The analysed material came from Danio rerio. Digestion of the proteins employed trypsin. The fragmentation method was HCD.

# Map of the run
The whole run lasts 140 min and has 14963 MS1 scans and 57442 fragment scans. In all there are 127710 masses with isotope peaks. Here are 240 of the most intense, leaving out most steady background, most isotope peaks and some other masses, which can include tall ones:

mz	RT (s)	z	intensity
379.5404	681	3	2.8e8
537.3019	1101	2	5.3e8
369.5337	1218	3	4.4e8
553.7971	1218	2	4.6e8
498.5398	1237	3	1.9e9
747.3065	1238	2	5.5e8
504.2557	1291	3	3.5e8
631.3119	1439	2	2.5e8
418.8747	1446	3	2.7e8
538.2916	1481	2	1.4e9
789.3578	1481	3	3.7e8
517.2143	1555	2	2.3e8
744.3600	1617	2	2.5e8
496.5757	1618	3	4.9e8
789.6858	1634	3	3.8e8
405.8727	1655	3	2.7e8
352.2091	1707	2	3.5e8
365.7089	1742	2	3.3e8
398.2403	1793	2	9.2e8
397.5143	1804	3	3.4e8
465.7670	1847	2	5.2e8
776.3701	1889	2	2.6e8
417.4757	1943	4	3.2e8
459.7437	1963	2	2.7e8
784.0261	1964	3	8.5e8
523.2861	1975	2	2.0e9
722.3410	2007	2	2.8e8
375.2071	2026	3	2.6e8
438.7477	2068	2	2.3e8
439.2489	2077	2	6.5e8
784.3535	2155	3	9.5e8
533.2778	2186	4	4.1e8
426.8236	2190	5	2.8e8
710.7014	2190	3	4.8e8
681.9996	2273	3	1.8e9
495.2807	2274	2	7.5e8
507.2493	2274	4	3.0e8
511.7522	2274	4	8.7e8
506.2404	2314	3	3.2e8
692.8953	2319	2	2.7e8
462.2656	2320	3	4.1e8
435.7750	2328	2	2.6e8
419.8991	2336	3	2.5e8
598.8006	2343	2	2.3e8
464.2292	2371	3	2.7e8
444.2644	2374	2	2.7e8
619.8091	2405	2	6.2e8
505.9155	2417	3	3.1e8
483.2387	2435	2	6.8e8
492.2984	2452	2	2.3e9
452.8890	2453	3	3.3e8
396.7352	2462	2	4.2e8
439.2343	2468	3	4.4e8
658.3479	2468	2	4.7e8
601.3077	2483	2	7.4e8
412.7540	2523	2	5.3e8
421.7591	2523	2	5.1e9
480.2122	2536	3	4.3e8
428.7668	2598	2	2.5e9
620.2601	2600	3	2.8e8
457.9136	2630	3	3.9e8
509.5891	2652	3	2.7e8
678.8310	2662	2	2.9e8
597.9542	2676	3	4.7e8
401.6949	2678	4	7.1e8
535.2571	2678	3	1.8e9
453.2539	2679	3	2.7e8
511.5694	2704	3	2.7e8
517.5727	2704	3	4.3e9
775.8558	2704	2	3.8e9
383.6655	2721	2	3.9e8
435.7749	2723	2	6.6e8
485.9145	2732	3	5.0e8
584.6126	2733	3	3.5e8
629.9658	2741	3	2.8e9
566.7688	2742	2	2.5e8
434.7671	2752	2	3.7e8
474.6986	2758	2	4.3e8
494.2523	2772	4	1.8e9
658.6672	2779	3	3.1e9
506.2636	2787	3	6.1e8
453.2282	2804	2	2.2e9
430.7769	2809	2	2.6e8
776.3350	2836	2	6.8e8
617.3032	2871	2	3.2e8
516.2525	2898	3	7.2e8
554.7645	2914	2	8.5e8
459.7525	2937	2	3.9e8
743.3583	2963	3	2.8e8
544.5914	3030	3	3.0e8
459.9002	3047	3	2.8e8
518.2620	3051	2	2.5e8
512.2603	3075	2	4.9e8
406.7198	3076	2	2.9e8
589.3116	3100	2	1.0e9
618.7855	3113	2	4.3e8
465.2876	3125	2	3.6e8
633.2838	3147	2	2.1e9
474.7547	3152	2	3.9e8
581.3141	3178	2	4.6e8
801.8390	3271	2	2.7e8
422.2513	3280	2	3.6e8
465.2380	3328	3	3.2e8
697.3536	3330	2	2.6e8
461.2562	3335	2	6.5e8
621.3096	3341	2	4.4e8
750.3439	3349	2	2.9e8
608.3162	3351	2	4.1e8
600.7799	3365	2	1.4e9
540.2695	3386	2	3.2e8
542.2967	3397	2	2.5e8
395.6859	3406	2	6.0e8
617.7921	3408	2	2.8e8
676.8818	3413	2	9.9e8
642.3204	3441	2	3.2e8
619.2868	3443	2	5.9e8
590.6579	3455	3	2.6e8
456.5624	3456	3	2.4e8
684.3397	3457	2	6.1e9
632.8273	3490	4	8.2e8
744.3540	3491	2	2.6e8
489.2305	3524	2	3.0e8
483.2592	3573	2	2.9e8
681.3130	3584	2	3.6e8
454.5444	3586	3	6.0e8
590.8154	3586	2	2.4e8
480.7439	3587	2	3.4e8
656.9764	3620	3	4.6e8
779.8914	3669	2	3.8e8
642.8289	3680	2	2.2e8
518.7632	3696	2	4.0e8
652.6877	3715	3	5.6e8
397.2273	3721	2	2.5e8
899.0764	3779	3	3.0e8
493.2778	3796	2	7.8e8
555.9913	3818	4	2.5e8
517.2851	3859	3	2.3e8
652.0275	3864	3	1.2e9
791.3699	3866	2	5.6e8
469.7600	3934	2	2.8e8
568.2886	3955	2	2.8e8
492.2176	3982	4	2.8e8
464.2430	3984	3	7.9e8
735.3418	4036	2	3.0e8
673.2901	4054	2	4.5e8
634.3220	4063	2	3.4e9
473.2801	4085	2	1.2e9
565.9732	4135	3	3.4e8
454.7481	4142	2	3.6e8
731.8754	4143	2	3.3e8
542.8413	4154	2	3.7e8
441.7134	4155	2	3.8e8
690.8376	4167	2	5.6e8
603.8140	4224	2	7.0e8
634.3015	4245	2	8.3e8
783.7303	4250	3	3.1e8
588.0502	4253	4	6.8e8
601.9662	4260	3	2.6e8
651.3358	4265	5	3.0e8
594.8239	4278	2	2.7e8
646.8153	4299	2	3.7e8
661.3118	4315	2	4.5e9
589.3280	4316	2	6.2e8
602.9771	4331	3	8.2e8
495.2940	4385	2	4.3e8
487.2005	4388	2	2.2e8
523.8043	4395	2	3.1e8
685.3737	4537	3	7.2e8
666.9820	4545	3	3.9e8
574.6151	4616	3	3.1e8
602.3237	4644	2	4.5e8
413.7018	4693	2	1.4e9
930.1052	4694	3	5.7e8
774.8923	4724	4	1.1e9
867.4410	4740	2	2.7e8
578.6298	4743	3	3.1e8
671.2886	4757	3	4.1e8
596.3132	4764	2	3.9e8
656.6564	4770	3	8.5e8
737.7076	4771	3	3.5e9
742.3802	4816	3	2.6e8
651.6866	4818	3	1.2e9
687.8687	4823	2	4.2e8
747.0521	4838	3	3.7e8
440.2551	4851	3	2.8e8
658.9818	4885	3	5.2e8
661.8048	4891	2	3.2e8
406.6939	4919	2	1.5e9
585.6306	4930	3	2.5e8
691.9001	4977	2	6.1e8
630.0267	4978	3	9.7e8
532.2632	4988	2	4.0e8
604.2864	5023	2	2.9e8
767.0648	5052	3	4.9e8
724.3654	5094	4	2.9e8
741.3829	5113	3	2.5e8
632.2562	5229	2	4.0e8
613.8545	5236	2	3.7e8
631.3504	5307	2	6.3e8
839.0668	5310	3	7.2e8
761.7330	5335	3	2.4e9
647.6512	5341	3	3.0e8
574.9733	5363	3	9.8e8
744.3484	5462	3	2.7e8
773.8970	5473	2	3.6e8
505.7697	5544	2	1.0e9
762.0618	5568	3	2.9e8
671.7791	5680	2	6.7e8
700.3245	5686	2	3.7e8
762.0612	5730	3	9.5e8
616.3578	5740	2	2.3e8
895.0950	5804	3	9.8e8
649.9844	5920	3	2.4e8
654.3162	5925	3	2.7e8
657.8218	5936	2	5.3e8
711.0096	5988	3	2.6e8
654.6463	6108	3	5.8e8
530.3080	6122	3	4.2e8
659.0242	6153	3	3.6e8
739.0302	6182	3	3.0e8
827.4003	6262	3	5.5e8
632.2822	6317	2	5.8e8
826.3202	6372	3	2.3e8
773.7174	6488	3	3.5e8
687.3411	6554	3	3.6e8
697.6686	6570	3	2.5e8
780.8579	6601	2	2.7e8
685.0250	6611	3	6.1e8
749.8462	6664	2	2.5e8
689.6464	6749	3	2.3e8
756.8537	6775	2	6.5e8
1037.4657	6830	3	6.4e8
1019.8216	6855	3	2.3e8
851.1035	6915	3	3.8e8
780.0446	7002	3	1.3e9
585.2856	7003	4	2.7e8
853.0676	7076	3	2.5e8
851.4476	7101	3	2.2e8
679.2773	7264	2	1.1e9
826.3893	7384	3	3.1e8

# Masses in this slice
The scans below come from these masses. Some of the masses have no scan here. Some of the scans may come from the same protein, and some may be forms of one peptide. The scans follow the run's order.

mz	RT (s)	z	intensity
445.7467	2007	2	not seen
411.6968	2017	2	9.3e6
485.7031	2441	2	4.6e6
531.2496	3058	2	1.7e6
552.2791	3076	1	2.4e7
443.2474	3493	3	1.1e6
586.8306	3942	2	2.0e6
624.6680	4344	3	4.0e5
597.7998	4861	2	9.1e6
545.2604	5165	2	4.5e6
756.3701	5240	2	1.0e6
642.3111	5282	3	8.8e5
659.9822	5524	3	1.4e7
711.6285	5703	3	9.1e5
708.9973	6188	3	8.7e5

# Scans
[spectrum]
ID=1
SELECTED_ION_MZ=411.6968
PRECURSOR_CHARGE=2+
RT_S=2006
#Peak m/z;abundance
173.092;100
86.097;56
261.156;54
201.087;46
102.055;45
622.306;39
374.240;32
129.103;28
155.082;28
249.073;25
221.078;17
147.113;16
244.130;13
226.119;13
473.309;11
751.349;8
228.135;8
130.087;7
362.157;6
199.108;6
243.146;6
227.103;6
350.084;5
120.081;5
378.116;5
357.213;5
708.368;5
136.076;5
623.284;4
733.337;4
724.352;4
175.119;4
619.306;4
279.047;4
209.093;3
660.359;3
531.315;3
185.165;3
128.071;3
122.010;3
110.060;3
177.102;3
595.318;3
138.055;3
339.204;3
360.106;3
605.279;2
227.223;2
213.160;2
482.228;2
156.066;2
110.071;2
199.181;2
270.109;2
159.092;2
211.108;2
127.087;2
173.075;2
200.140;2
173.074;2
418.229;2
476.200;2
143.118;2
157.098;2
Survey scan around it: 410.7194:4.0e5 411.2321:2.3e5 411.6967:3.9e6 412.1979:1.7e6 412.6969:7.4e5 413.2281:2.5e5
What it could be:
1. AEC[+45.9877]VINK: 0.90
From: Uncharacterized protein LOC571939 precursor (LRBL, A7MBZ3)
Fragment assignments:
86.097 imm. L/I
102.055 imm. E
129.103 y1-H2O
130.087 y1-NH3
147.113 y1
173.092 a2
185.165 int VI-CO
200.140 int IN-CO
201.087 b2
213.160 int VI
221.078 int C[+45.9877]V-CO
228.135 int IN
243.146 y2-H2O
244.130 y2-NH3
249.073 int C[+45.9877]V
261.156 y2
279.047 int EC[+45.9877]
350.084 b3
357.213 y3-NH3
360.106 int EC[+45.9877]V-H2O
362.157 int C[+45.9877]VI
374.240 y3
378.116 int EC[+45.9877]V
473.309 y4
476.200 int C[+45.9877]VIN
605.279 y5-NH3
622.306 y5
733.337 y6-H2O
751.349 y6

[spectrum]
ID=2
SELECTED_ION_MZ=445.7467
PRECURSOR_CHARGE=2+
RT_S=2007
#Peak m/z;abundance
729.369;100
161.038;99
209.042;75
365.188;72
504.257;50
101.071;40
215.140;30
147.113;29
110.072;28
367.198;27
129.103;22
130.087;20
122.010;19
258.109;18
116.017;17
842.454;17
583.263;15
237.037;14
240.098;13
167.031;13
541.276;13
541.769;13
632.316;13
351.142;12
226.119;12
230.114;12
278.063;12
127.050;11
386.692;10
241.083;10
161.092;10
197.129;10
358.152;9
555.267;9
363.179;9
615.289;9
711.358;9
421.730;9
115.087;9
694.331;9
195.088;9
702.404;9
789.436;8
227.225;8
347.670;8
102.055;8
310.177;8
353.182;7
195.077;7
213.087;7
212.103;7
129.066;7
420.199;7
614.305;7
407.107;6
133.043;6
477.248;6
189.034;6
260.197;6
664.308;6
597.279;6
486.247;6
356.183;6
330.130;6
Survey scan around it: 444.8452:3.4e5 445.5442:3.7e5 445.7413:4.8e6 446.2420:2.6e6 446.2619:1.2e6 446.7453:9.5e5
What it could be:
1. TSDDVIIK: 0.75
From: Leucine--tRNA ligase, cytoplasmic (lars1b, A0AC58IBG7), if the peptide is right
Fragment assignments:
129.103 y1-H2O
130.087 y1-NH3
147.113 y1
161.092 a2
260.197 y2
702.404 y6
789.436 y7

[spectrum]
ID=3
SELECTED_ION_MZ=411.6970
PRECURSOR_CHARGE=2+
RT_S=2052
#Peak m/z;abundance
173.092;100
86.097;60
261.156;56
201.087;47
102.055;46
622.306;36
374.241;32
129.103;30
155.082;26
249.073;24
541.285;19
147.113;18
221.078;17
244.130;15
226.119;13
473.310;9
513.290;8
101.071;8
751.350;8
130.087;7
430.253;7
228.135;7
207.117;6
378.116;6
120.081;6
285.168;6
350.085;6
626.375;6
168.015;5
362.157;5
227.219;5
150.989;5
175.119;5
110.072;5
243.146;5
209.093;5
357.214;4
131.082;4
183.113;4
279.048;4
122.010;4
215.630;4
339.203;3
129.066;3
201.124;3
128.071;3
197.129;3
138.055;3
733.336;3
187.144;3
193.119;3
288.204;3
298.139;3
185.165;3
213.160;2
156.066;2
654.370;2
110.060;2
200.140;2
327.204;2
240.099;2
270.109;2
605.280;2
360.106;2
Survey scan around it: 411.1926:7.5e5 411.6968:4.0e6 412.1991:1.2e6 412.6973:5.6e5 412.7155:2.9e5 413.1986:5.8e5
Same precursor as scan 1. Recurring here: that scan's b2, b3, y1, y2, y3, y4, y5 and y6.
What it could be:
1. AEC[+45.9877]VINK: 0.90
From: Uncharacterized protein LOC571939 precursor (LRBL, A7MBZ3)
Fragment assignments:
86.097 imm. L/I
102.055 imm. E
129.103 y1-H2O
130.087 y1-NH3
147.113 y1
173.092 a2
185.165 int VI-CO
200.140 int IN-CO
201.087 b2
213.160 int VI
221.078 int C[+45.9877]V-CO
228.135 int IN
243.146 y2-H2O
244.130 y2-NH3
249.073 int C[+45.9877]V
261.156 y2
279.048 int EC[+45.9877]
327.204 int VIN
350.085 b3
357.214 y3-NH3
360.106 int EC[+45.9877]V-H2O
362.157 int C[+45.9877]VI
374.241 y3
378.116 int EC[+45.9877]V
473.310 y4
605.280 y5-NH3
622.306 y5
733.336 y6-H2O
751.350 y6

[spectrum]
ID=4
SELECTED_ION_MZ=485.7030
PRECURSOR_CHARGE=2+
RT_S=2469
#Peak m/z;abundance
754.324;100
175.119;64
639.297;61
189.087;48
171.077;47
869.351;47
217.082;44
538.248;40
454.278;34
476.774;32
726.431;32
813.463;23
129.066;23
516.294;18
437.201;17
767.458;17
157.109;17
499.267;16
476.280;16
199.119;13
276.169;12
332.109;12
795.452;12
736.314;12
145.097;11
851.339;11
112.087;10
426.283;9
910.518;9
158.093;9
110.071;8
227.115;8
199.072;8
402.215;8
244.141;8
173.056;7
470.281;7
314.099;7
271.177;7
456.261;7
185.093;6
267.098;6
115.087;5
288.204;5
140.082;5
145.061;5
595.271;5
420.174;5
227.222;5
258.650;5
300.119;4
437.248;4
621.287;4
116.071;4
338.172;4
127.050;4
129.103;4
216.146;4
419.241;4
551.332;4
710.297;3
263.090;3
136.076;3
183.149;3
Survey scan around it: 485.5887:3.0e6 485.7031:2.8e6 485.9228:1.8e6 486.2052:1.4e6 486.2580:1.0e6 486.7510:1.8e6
What it could be:
1. TDDTTC[+45.9877]LR: 0.90
From: Uncharacterized protein LOC571939 precursor (LRBL, A7MBZ3)
Fragment assignments:
112.087 imm. R-NH3
157.109 y1-H2O
158.093 y1-NH3
175.119 y1
189.087 a2
199.072 b2-H2O
217.082 b2
263.090 int C[+45.9877]L
271.177 y2-NH3
288.204 y2
314.099 b3-H2O
332.109 b3
420.174 y3-NH3
437.201 y3
538.248 y4
621.287 y5-H2O
639.297 y5
736.314 y6-H2O
754.324 y6
851.339 y7-H2O
869.351 y7
Probable co-eluting peptide: RSPLPPFR (2+, m/z 485.29): b2 244.141, y3 419.241, b4 454.278, y4 516.294, b5 551.332, y6 726.431, b7 795.452, y7 813.463

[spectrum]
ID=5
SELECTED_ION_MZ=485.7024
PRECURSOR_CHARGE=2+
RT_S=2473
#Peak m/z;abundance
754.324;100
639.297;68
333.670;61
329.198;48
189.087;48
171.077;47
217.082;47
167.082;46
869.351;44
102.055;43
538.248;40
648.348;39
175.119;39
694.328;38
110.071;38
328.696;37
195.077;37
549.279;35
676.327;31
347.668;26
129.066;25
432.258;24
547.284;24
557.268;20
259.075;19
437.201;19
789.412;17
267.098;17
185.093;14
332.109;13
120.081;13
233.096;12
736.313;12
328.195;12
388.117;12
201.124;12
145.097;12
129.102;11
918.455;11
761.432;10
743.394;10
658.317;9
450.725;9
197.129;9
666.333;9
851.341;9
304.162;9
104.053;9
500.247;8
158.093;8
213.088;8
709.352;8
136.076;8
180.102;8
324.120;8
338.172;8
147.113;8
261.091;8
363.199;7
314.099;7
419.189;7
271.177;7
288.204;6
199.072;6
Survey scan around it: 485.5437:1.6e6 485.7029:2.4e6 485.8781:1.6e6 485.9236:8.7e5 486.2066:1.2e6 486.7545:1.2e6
Same precursor as scan 4 and at about the same time. Recurring here: scan 4's b3, y1, y2, y3, y4, y5, y6 and y7.
What it could be:
1. TDDTTC[+45.9877]LR: 0.90
From: Uncharacterized protein LOC571939 precursor (LRBL, A7MBZ3)
Fragment assignments:
158.093 y1-NH3
175.119 y1
189.087 a2
199.072 b2-H2O
217.082 b2
271.177 y2-NH3
288.204 y2
314.099 b3-H2O
332.109 b3
419.189 y3-H2O
437.201 y3
538.248 y4
639.297 y5
736.313 y6-H2O
754.324 y6
851.341 y7-H2O
869.351 y7
Probable co-eluting peptide: LRDDGHIVWSTR (3+, m/z 485.59): y3 363.199, b4 500.247, y4 549.279, b5 557.268, y5 648.348, b6 694.328, y6 761.432

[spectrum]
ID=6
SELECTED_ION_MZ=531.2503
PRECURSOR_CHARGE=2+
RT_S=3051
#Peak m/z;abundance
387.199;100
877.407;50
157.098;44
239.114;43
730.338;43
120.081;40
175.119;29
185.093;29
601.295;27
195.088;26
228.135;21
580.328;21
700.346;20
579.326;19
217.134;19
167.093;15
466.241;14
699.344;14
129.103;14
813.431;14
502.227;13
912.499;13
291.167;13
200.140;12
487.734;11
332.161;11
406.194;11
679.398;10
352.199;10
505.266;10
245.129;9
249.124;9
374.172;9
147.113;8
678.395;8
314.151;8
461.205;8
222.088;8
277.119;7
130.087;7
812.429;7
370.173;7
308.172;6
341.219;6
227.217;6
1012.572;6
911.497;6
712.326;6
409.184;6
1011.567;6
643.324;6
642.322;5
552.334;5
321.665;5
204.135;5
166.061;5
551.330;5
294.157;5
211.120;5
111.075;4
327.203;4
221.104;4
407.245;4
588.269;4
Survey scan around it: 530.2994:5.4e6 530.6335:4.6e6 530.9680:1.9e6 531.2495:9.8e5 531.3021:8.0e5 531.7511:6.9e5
What it could be:
1. SPFEVDPDR: 0.99
From: Uncharacterized protein LOC571939 precursor (LRBL, A7MBZ3)
Fragment assignments:
120.081 imm. F
157.098 a2
175.119 y1
185.093 b2
217.134 int PF-CO
245.129 int PF
249.124 int FE-CO
277.119 int FE
314.151 b3-H2O
332.161 b3
370.173 y3-NH3
374.172 int PFE
387.199 y3
461.205 b4
487.734 y8++
502.227 y4
588.269 int PFEVD
601.295 y5
712.326 y6-H2O
730.338 y6
877.407 y7

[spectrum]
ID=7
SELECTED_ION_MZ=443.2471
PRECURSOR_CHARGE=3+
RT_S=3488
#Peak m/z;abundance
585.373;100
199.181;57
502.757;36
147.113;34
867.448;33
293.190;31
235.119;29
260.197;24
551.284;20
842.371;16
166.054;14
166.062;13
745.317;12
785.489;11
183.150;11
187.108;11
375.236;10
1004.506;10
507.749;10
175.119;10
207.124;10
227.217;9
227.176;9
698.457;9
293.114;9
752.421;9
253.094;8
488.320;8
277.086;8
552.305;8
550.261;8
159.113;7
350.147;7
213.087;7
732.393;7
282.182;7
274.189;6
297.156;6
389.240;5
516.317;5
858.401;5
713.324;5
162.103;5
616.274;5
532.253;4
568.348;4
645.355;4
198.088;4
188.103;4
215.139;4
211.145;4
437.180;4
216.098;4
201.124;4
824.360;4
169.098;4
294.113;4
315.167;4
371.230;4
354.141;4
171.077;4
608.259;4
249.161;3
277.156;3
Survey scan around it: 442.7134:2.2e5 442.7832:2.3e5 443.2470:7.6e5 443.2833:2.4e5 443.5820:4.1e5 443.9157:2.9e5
What it could be:
1. LLPHDSLYEIK: 0.99
From: 6-pyruvoyl tetrahydrobiopterin synthase (pts, A5PKS5)
Fragment assignments:
147.113 y1
199.181 a2
227.176 b2
260.197 y2
350.147 int PHD
371.230 y3-H2O
389.240 y3
437.180 int PHDS
502.757 y8++
550.261 int PHDSL
551.284 y9++
552.305 y4
713.324 int PHDSLY
752.421 y6
867.448 y7
1004.506 y8
Probable co-eluting peptide: VSIPITVR (2+, m/z 442.78): y1 175.119, b2 187.108, y2 274.189, y3 375.236, y4 488.320, y5 585.373, y6 698.457, y7 785.489

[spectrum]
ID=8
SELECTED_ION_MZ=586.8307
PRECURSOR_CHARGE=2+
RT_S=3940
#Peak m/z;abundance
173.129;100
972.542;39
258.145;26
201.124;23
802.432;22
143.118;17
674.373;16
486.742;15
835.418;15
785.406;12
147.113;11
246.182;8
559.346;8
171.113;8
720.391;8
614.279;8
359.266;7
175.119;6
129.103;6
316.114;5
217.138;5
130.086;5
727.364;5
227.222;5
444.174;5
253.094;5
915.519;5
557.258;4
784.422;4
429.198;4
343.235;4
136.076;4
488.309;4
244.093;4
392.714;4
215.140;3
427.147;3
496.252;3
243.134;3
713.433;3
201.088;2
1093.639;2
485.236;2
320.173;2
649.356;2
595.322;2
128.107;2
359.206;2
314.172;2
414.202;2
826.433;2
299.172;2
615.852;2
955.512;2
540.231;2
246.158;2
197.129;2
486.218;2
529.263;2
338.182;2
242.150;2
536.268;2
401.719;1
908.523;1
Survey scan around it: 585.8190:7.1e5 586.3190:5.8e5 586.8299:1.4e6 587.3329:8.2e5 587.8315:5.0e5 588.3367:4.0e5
What it could be:
1. SLGLQDAEIVK: 0.99
From: Leucine--tRNA ligase, cytoplasmic (lars1b, A0AC58IBG7)
Fragment assignments:
129.103 y1-H2O
130.086 y1-NH3
143.118 int LG-CO
147.113 y1
171.113 int LG
173.129 a2
201.088 int AE
201.124 b2
215.140 int EI-CO
242.150 int LQ
243.134 int EI
244.093 int QD
246.182 y2
258.145 b3
299.172 int GLQ
314.172 int AEI
316.114 int DAE
359.266 y3
392.714 y7-H2O++
401.719 y7++
414.202 int GLQD
429.198 int DAEI
444.174 int QDAE
488.309 y4
559.346 y5
674.373 y6
784.422 y7-H2O
785.406 y7-NH3
802.432 y7
915.519 y8
955.512 y9-NH3
972.542 y9

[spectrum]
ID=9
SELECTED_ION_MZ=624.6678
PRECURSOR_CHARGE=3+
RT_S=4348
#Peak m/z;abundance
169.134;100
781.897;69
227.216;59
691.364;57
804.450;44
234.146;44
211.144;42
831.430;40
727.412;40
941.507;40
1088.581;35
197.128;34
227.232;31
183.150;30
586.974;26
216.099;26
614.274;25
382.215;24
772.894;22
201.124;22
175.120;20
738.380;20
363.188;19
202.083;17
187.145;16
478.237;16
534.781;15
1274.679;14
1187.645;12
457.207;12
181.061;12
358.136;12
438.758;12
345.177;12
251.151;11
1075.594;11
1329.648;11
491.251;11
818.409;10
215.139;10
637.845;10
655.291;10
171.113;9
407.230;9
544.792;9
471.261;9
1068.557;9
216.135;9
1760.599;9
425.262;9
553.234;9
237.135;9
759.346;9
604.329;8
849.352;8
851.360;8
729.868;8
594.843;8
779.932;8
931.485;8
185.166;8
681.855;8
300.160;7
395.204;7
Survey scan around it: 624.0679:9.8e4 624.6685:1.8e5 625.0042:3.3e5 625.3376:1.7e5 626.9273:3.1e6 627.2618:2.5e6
What it could be:
1. LPVSNSSVFHISLQESK: 0.99
From: Leucine--tRNA ligase, cytoplasmic (lars1b, A0AC58IBG7)
Fragment assignments:
169.134 int PV-CO
183.150 a2
197.128 int PV
201.124 int IS
202.083 int SN
211.144 b2
216.135 y2-H2O
234.146 y2
251.151 int HI
345.177 y3-H2O
363.188 y3
471.261 y8++
491.251 y4
534.781 b10++
544.792 y9++
586.974 y16+++
604.329 y5
637.845 y11++
691.364 y6
729.868 y13-NH3++
738.380 y13++
772.894 y14-H2O++
781.897 y14++
804.450 y7
831.430 y15++
931.485 b9
941.507 y8
1068.557 b10
1088.581 y9
1187.645 y10
1274.679 y11

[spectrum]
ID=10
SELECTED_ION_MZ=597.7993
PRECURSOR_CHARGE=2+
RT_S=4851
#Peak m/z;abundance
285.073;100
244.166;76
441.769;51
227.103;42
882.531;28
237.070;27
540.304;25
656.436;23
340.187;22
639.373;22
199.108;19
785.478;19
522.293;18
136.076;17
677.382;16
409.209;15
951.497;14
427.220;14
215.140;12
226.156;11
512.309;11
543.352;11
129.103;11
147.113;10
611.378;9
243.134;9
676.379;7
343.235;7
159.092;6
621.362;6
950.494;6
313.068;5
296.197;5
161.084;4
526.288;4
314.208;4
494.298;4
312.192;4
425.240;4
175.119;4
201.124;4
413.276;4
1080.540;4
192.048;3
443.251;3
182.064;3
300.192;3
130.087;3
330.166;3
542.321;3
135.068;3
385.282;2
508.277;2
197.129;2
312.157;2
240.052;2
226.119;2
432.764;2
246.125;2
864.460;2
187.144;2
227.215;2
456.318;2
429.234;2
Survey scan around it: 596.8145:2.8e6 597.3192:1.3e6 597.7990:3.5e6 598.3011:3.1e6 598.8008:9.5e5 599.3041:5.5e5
What it could be:
1. C[+45.9877]YPEISLVPK: 0.90
From: Uncharacterized protein LOC571939 precursor (LRBL, A7MBZ3)
Fragment assignments:
129.103 y1-H2O
130.087 y1-NH3
136.076 imm. Y
147.113 y1
197.129 int VP
199.108 int PE-CO
201.124 int IS
215.140 int EI-CO
226.156 y2-H2O
227.103 int PE
243.134 int EI
244.166 y2
285.073 a2
296.197 int ISL-H2O
300.192 int SLV
312.157 int EIS-H2O
313.068 b2
314.208 int ISL
330.166 int EIS
340.187 int PEI
343.235 y3
413.276 int ISLV
427.220 int PEIS
432.764 y8-H2O++
441.769 y8++
443.251 int EISL
456.318 y4
540.304 int PEISL
543.352 y5
639.373 int PEISLV
656.436 y6
785.478 y7
882.531 y8

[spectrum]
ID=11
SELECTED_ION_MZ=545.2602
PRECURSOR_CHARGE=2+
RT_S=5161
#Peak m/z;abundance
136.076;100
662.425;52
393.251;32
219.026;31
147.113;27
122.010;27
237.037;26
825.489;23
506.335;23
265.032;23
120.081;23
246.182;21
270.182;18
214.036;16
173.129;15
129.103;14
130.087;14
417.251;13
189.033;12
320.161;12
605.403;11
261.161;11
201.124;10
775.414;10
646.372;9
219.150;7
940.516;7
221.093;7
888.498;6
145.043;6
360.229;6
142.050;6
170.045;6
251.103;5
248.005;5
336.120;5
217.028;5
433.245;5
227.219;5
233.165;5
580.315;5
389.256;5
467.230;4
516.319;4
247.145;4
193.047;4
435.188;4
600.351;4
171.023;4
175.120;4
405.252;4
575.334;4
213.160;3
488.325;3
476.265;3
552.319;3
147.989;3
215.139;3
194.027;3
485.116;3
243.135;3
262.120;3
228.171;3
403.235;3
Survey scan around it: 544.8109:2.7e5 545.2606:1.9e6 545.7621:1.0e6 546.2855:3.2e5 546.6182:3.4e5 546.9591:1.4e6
What it could be:
1. C[+45.9877]DYGVIFVK: 0.90
From: Uncharacterized protein LOC571939 precursor (LRBL, A7MBZ3)
Fragment assignments:
120.081 imm. F
122.010 a1
129.103 y1-H2O
130.087 y1-NH3
136.076 imm. Y
147.113 y1
213.160 int VI
219.150 int FV-CO
221.093 int YG
228.171 y2-H2O
233.165 int IF-CO
237.037 a2
246.182 y2
247.145 int FV
261.161 int IF
265.032 b2
270.182 int GVI
320.161 int YGV
336.120 int DYG
360.229 int VIF
393.251 y3
417.251 int GVIF
433.245 int YGVI
435.188 int DYGV
485.116 b4
488.325 y4-H2O
506.335 y4
605.403 y5
662.425 y6
825.489 y7
940.516 y8

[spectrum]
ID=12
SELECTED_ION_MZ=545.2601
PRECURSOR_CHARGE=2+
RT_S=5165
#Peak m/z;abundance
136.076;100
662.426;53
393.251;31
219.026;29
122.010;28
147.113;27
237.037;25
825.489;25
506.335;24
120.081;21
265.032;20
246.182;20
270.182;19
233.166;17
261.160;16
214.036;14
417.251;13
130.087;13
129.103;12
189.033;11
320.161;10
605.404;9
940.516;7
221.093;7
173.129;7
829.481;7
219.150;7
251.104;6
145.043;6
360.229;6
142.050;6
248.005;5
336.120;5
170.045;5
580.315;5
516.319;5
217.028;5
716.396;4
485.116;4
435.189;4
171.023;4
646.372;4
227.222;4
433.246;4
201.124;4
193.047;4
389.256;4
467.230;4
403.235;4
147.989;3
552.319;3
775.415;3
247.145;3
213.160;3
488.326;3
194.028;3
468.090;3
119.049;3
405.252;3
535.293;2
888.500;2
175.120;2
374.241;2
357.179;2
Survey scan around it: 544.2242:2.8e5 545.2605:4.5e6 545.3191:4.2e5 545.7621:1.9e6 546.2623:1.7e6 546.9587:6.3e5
The same precursor as scan 11 and at about the same time. Shared peaks include that scan's y1, y2, y3, y4, y5, y6, y7 and y8.
What it could be:
1. C[+45.9877]DYGVIFVK: 0.90
From: Uncharacterized protein LOC571939 precursor (LRBL, A7MBZ3)
Fragment assignments:
120.081 imm. F
122.010 a1
129.103 y1-H2O
130.087 y1-NH3
136.076 imm. Y
147.113 y1
213.160 int VI
219.150 int FV-CO
221.093 int YG
233.166 int IF-CO
237.037 a2
246.182 y2
247.145 int FV
261.160 int IF
265.032 b2
270.182 int GVI
320.161 int YGV
336.120 int DYG
360.229 int VIF
393.251 y3
417.251 int GVIF
433.246 int YGVI
435.189 int DYGV
485.116 b4
488.326 y4-H2O
506.335 y4
605.404 y5
662.426 y6
825.489 y7
940.516 y8

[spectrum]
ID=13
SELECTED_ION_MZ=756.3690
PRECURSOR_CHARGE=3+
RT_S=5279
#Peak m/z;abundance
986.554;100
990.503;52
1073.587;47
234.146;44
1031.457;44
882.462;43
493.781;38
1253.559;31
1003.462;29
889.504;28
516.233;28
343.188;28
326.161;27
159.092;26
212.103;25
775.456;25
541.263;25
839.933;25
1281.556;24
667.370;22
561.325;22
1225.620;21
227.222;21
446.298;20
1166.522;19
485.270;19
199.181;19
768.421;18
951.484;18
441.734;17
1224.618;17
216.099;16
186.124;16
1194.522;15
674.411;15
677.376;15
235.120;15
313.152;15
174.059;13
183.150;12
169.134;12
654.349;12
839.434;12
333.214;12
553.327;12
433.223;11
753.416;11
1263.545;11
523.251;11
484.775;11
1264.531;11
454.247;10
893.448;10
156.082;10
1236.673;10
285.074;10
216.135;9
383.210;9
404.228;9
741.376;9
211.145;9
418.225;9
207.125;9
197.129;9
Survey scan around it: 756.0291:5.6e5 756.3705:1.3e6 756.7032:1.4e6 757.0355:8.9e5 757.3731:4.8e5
What it could be:
1. WRPLNTNC[+45.9877]YSPNTLDLVSK: 0.90
From: Uncharacterized protein LOC571939 precursor (LRBL, A7MBZ3)
Fragment assignments:
159.092 imm. W
183.150 int PL-CO
211.145 int PL
212.103 int PN
216.099 int NT
216.135 y2-H2O
234.146 y2
313.152 int PNT
326.161 b2-NH3
333.214 y3
343.188 b2
433.223 b7-NH3++
441.734 b7++
446.298 y4
484.775 y9-H2O++
485.270 y9-NH3++
493.781 y9++
516.233 b8++
541.263 int PNTLD
553.327 b4
561.325 y5
654.349 int PNTLDL
667.370 b5
674.411 y6
768.421 b6
775.456 y7
882.462 b7
889.504 y8
986.554 y9
1003.462 a8
1031.457 b8
1073.587 y10
1166.522 a9
1194.522 b9
1253.559 a10
1263.545 b10-H2O
1264.531 b10-NH3
1281.556 b10

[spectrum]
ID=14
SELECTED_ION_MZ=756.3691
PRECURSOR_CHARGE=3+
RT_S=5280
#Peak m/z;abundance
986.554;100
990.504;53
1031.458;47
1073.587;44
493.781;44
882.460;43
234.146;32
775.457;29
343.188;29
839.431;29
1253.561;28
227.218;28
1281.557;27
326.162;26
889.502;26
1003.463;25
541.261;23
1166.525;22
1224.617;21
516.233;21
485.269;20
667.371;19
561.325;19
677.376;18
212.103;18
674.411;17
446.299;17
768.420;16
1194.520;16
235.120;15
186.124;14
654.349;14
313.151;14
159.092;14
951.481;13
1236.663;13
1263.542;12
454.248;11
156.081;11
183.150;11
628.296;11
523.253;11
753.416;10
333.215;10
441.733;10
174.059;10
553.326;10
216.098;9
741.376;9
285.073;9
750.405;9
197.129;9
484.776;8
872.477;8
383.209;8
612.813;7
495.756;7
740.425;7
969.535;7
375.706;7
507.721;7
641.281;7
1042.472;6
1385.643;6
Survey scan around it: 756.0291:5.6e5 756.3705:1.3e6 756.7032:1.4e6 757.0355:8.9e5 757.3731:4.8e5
Same precursor as scan 13 and at about the same time. Recurring here: scan 13's y4, y5, y6, y7, y8, y9, y9++ and y10.
What it could be:
1. WRPLNTNC[+45.9877]YSPNTLDLVSK: 0.90
From: Uncharacterized protein LOC571939 precursor (LRBL, A7MBZ3)
Fragment assignments:
159.092 imm. W
212.103 int PN
216.098 int NT
234.146 y2
313.151 int PNT
326.162 b2-NH3
333.215 y3
343.188 b2
375.706 b6-H2O++
441.733 b7++
446.299 y4
484.776 y9-H2O++
485.269 y9-NH3++
493.781 y9++
507.721 b8-NH3++
516.233 b8++
541.261 int PNTLD
553.326 b4
561.325 y5
641.281 b10++
654.349 int PNTLDL
667.371 b5
674.411 y6
740.425 a6
750.405 b6-H2O
768.420 b6
775.457 y7
872.477 y8-NH3
882.460 b7
889.502 y8
969.535 y9-NH3
986.554 y9
1003.463 a8
1031.458 b8
1073.587 y10
1166.525 a9
1194.520 b9
1253.561 a10
1263.542 b10-H2O
1281.557 b10
1385.643 y12

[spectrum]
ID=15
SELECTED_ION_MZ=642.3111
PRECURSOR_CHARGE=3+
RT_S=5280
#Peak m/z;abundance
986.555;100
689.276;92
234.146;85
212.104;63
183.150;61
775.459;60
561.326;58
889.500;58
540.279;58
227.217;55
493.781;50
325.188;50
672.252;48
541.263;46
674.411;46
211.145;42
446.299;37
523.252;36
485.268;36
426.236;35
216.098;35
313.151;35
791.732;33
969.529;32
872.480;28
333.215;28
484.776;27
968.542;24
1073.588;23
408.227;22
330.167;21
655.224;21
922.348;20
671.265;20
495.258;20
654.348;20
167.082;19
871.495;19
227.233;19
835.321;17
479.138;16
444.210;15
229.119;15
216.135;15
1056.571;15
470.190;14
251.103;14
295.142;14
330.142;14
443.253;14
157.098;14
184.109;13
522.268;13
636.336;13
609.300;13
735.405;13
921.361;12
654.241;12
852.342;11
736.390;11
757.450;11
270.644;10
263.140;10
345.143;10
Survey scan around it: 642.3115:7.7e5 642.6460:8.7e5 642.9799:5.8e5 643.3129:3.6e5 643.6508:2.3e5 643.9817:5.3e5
Relative to scan 13, the neutral mass is about 342.17 Da lighter. The peaks in common include that scan's y4, y5, y6, y7, y8, y9, y9++ and y10. Shifted by that mass: scan 13's b5 to 325.188 (b3 here), b6 to 426.236 (b4 here), b7 to 540.279 (b5 here), b8 to 689.276 (b6 here), b9 to 852.342 (b7 here).
What it could be:
1. PLNTNC[+45.9877]YSPNTLDLVSK: 0.90
From: Uncharacterized protein LOC571939 precursor (LRBL, A7MBZ3)
Fragment assignments:
183.150 a2
184.109 int PN-CO
211.145 b2
212.104 int PN
216.098 int NT
216.135 y2-H2O
229.119 int LD
234.146 y2
251.103 int YS
295.142 int PNT-H2O
313.151 int PNT
325.188 b3
330.142 int NTN
330.167 int TLD
333.215 y3
408.227 b4-H2O
426.236 b4
443.253 int TLDL
444.210 int NTLD
446.299 y4
479.138 int NTNC[+45.9877]
484.776 y9-H2O++
485.268 y9-NH3++
493.781 y9++
522.268 b5-H2O
523.252 b5-NH3
540.279 b5
541.263 int PNTLD
561.326 y5
654.348 int PNTLDL
671.265 b6-H2O
672.252 b6-NH3
674.411 y6
689.276 b6
757.450 y7-H2O
775.459 y7
835.321 b7-NH3
852.342 b7
871.495 y8-H2O
872.480 y8-NH3
889.500 y8
921.361 b8-H2O
922.348 b8-NH3
968.542 y9-H2O
969.529 y9-NH3
986.555 y9
1073.588 y10

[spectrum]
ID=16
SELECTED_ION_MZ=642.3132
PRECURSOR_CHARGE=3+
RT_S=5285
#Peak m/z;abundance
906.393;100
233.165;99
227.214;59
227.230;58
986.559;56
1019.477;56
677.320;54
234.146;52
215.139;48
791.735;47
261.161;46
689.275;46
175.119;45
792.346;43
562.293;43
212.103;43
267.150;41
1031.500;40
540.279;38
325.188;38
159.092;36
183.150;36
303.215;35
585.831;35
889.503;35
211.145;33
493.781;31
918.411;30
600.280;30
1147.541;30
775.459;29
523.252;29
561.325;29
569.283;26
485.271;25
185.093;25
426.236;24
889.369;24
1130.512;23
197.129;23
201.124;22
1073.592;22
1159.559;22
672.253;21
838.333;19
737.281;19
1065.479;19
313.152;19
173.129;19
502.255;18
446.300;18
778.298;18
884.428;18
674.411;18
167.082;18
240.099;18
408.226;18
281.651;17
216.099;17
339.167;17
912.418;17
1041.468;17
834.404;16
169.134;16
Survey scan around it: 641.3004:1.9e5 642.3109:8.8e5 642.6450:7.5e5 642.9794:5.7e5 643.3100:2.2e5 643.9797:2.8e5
Same precursor as scan 15 and at about the same time. Shared peaks include that scan's y4, y5, y6, y7, y8, y9, y9++ and y10.
What it could be:
1. PLNTNC[+45.9877]YSPNTLDLVSK: 0.90
From: Uncharacterized protein LOC571939 precursor (LRBL, A7MBZ3)
Fragment assignments:
183.150 a2
211.145 b2
215.139 y4-NH3++
234.146 y2
313.152 int PNT
325.188 b3
408.226 b4-H2O
426.236 b4
446.300 y4
485.271 y9-NH3++
493.781 y9++
523.252 b5-NH3
540.279 b5
561.325 y5
672.253 b6-NH3
674.411 y6
689.275 b6
775.459 y7
889.503 y8
986.559 y9
1073.592 y10

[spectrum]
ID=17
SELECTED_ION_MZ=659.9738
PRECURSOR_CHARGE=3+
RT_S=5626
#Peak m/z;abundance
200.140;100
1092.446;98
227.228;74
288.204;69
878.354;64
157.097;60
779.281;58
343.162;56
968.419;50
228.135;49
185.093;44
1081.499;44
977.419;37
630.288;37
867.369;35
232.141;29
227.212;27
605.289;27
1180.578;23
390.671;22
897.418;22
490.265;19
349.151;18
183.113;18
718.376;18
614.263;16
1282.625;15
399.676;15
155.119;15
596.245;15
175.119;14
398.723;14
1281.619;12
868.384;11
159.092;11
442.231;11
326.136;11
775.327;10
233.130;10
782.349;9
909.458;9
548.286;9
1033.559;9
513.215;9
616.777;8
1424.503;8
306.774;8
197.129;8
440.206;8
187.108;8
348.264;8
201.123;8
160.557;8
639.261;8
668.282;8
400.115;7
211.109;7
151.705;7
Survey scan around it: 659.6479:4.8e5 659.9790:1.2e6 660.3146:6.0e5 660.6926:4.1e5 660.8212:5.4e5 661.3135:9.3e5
What it could be:
1. PSPYDHTVITC[+45.9877]LDSDLR: 0.90
From: Uncharacterized protein LOC571939 precursor (LRBL, A7MBZ3)
Fragment assignments:
157.097 a2
175.119 y1
185.093 b2
288.204 y2
349.151 b6++
390.671 b7-H2O++
399.676 b7++
440.206 b8-H2O++
490.265 y4
605.289 y5
718.376 y6
867.369 y7
897.418 b8
968.419 y8
1081.499 y9
1180.578 y10
1281.619 y11
1282.625 y11 isotope

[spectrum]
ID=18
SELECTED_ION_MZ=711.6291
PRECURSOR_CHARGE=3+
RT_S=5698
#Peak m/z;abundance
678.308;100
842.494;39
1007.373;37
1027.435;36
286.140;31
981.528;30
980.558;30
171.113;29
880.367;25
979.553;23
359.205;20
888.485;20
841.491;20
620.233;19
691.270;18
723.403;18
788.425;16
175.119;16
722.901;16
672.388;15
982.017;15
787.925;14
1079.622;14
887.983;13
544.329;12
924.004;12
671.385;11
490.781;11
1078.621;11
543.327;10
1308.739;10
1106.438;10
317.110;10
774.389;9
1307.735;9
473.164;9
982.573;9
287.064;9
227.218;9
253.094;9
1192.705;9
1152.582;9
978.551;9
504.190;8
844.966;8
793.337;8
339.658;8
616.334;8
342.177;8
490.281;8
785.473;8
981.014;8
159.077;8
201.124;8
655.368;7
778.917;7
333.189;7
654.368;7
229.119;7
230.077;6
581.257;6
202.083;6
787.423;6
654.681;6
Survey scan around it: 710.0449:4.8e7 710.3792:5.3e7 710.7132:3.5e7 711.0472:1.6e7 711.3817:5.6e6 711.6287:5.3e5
What it could be:
1. HC[+45.9877]SVFASNDVFSDPC[+45.9877]VGTR: 0.90
From: Uncharacterized protein LOC571939 precursor (LRBL, A7MBZ3)
Fragment assignments:
175.119 y1
287.064 b2
317.110 int SND
333.189 y3
339.658 y6++
473.164 b4
504.190 b9++
581.257 y5
620.233 b5
678.308 y6
691.270 b6
793.337 y7
880.367 y8
1007.373 b9
1027.435 y9
1106.438 b10

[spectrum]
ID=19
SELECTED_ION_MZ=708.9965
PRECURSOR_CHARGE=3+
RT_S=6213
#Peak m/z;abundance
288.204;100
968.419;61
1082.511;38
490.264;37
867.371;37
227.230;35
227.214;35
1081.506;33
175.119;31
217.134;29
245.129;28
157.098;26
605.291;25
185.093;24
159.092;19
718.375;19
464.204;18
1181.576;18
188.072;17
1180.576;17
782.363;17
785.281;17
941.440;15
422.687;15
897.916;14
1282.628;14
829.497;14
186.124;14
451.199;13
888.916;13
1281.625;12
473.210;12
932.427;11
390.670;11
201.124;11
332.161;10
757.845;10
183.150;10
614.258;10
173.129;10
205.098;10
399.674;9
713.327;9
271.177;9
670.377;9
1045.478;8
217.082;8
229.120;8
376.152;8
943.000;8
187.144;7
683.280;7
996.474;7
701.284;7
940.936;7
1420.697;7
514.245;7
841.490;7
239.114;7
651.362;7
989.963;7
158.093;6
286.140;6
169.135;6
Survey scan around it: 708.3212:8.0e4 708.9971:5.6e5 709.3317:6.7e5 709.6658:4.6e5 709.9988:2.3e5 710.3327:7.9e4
Against scan 17, this peptide measures about 147.07 Da heavier. Shared peaks include that scan's y4, y5, y6, y7, y8, y9, y10 and y11. Moved by the same mass, divided by the ion's charge: that scan's b2 to 332.161 (b3 here), b6++ to 422.687 (b7++ here), b7++ to 473.210 (b8++ here).
What it could be:
1. FPSPYDHTVITC[+45.9877]LDSDLR: 0.90
From: Uncharacterized protein LOC571939 precursor (LRBL, A7MBZ3)
Fragment assignments:
157.098 int PS-CO
158.093 y1-NH3
173.129 int TV-CO
175.119 y1
185.093 int PS
201.124 int TV
217.134 a2
229.120 int LD
239.114 int HT
245.129 b2
271.177 y2-NH3
288.204 y2
332.161 b3
376.152 int PYD
422.687 b7++
464.204 b8-H2O++
473.210 b8++
490.264 y4
605.291 y5
614.258 int PYDHT
713.327 int PYDHTV
718.375 y6
867.371 y7
932.427 y16-NH3++
940.936 y16++
941.440 y16++ isotope
968.419 y8
1081.506 y9
1082.511 y9 isotope
1180.576 y10
1181.576 y10 isotope
1281.625 y11
1282.628 y11 isotope

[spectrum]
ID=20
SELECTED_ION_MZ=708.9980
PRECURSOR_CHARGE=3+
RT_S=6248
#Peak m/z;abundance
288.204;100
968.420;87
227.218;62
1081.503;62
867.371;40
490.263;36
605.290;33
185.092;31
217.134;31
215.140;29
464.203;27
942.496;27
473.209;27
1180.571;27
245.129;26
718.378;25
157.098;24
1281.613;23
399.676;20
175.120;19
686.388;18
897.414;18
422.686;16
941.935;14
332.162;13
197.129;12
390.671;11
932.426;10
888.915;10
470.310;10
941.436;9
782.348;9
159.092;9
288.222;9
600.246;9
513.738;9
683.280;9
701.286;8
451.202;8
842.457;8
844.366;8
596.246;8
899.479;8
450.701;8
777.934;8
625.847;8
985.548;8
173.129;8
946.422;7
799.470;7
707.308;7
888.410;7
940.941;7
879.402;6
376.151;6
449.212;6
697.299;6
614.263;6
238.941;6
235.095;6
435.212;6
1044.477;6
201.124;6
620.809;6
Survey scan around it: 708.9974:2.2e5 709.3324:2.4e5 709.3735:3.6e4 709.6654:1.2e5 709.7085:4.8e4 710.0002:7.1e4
The same precursor as scan 19. Shared peaks include that scan's y4, y5, y6, y7, y8, y9, y10 and y11.
What it could be:
1. FPSPYDHTVITC[+45.9877]LDSDLR: 0.90
From: Uncharacterized protein LOC571939 precursor (LRBL, A7MBZ3)
Fragment assignments:
157.098 int PS-CO
173.129 int TV-CO
175.120 y1
185.092 int PS
197.129 int IT-H2O
201.124 int TV
215.140 int IT
217.134 a2
245.129 b2
288.204 y2
332.162 b3
376.151 int PYD
422.686 b7++
464.203 b8-H2O++
473.209 b8++
490.263 y4
513.738 b9-H2O++
605.290 y5
614.263 int PYDHT
620.809 b11-H2O++
697.299 int PSPYDH
707.308 b6
718.378 y6
844.366 b7
867.371 y7
888.410 y15-H2O++
888.915 y15-H2O++ isotope
897.414 y15++
932.426 y16-NH3++
968.420 y8
1044.477 b9
1081.503 y9
1180.571 y10
1281.613 y11

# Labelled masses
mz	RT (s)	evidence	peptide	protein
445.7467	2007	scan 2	TSDDVIIK (uncertain)	lars1b, if the peptide is right
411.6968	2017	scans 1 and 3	AEC[+45.9877]VINK	LRBL
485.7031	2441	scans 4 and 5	TDDTTC[+45.9877]LR	LRBL
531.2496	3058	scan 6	SPFEVDPDR	LRBL
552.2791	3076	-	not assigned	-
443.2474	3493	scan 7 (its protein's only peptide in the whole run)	LLPHDSLYEIK	pts (rests on one peptide)
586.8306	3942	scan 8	SLGLQDAEIVK	lars1b
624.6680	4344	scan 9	LPVSNSSVFHISLQESK	lars1b
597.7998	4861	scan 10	C[+45.9877]YPEISLVPK	LRBL
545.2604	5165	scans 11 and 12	C[+45.9877]DYGVIFVK	LRBL
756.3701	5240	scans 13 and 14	WRPLNTNC[+45.9877]YSPNTLDLVSK	LRBL
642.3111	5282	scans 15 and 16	PLNTNC[+45.9877]YSPNTLDLVSK	LRBL
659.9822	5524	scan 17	PSPYDHTVITC[+45.9877]LDSDLR	LRBL
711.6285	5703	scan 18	HC[+45.9877]SVFASNDVFSDPC[+45.9877]VGTR	LRBL
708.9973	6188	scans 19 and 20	FPSPYDHTVITC[+45.9877]LDSDLR	LRBL

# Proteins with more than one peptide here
- Scans 1, 3, 4, 5, 6, 10, 11, 12, 13, 14, 15, 16, 17, 18, 19 and 20: 10 peptides of Uncharacterized protein LOC571939 precursor (LRBL, A7MBZ3). These scans cover residues 21-38, 41-49, 66-84, 90-96, 149-156, 161-179 and 186-204 of its 219 residues.
- Scans 8 and 9: 2 peptides of Leucine--tRNA ligase, cytoplasmic (lars1b, A0AC58IBG7). These scans cover residues 164-174 and 1140-1156 of its 1176 residues. Scan 2 may belong here too.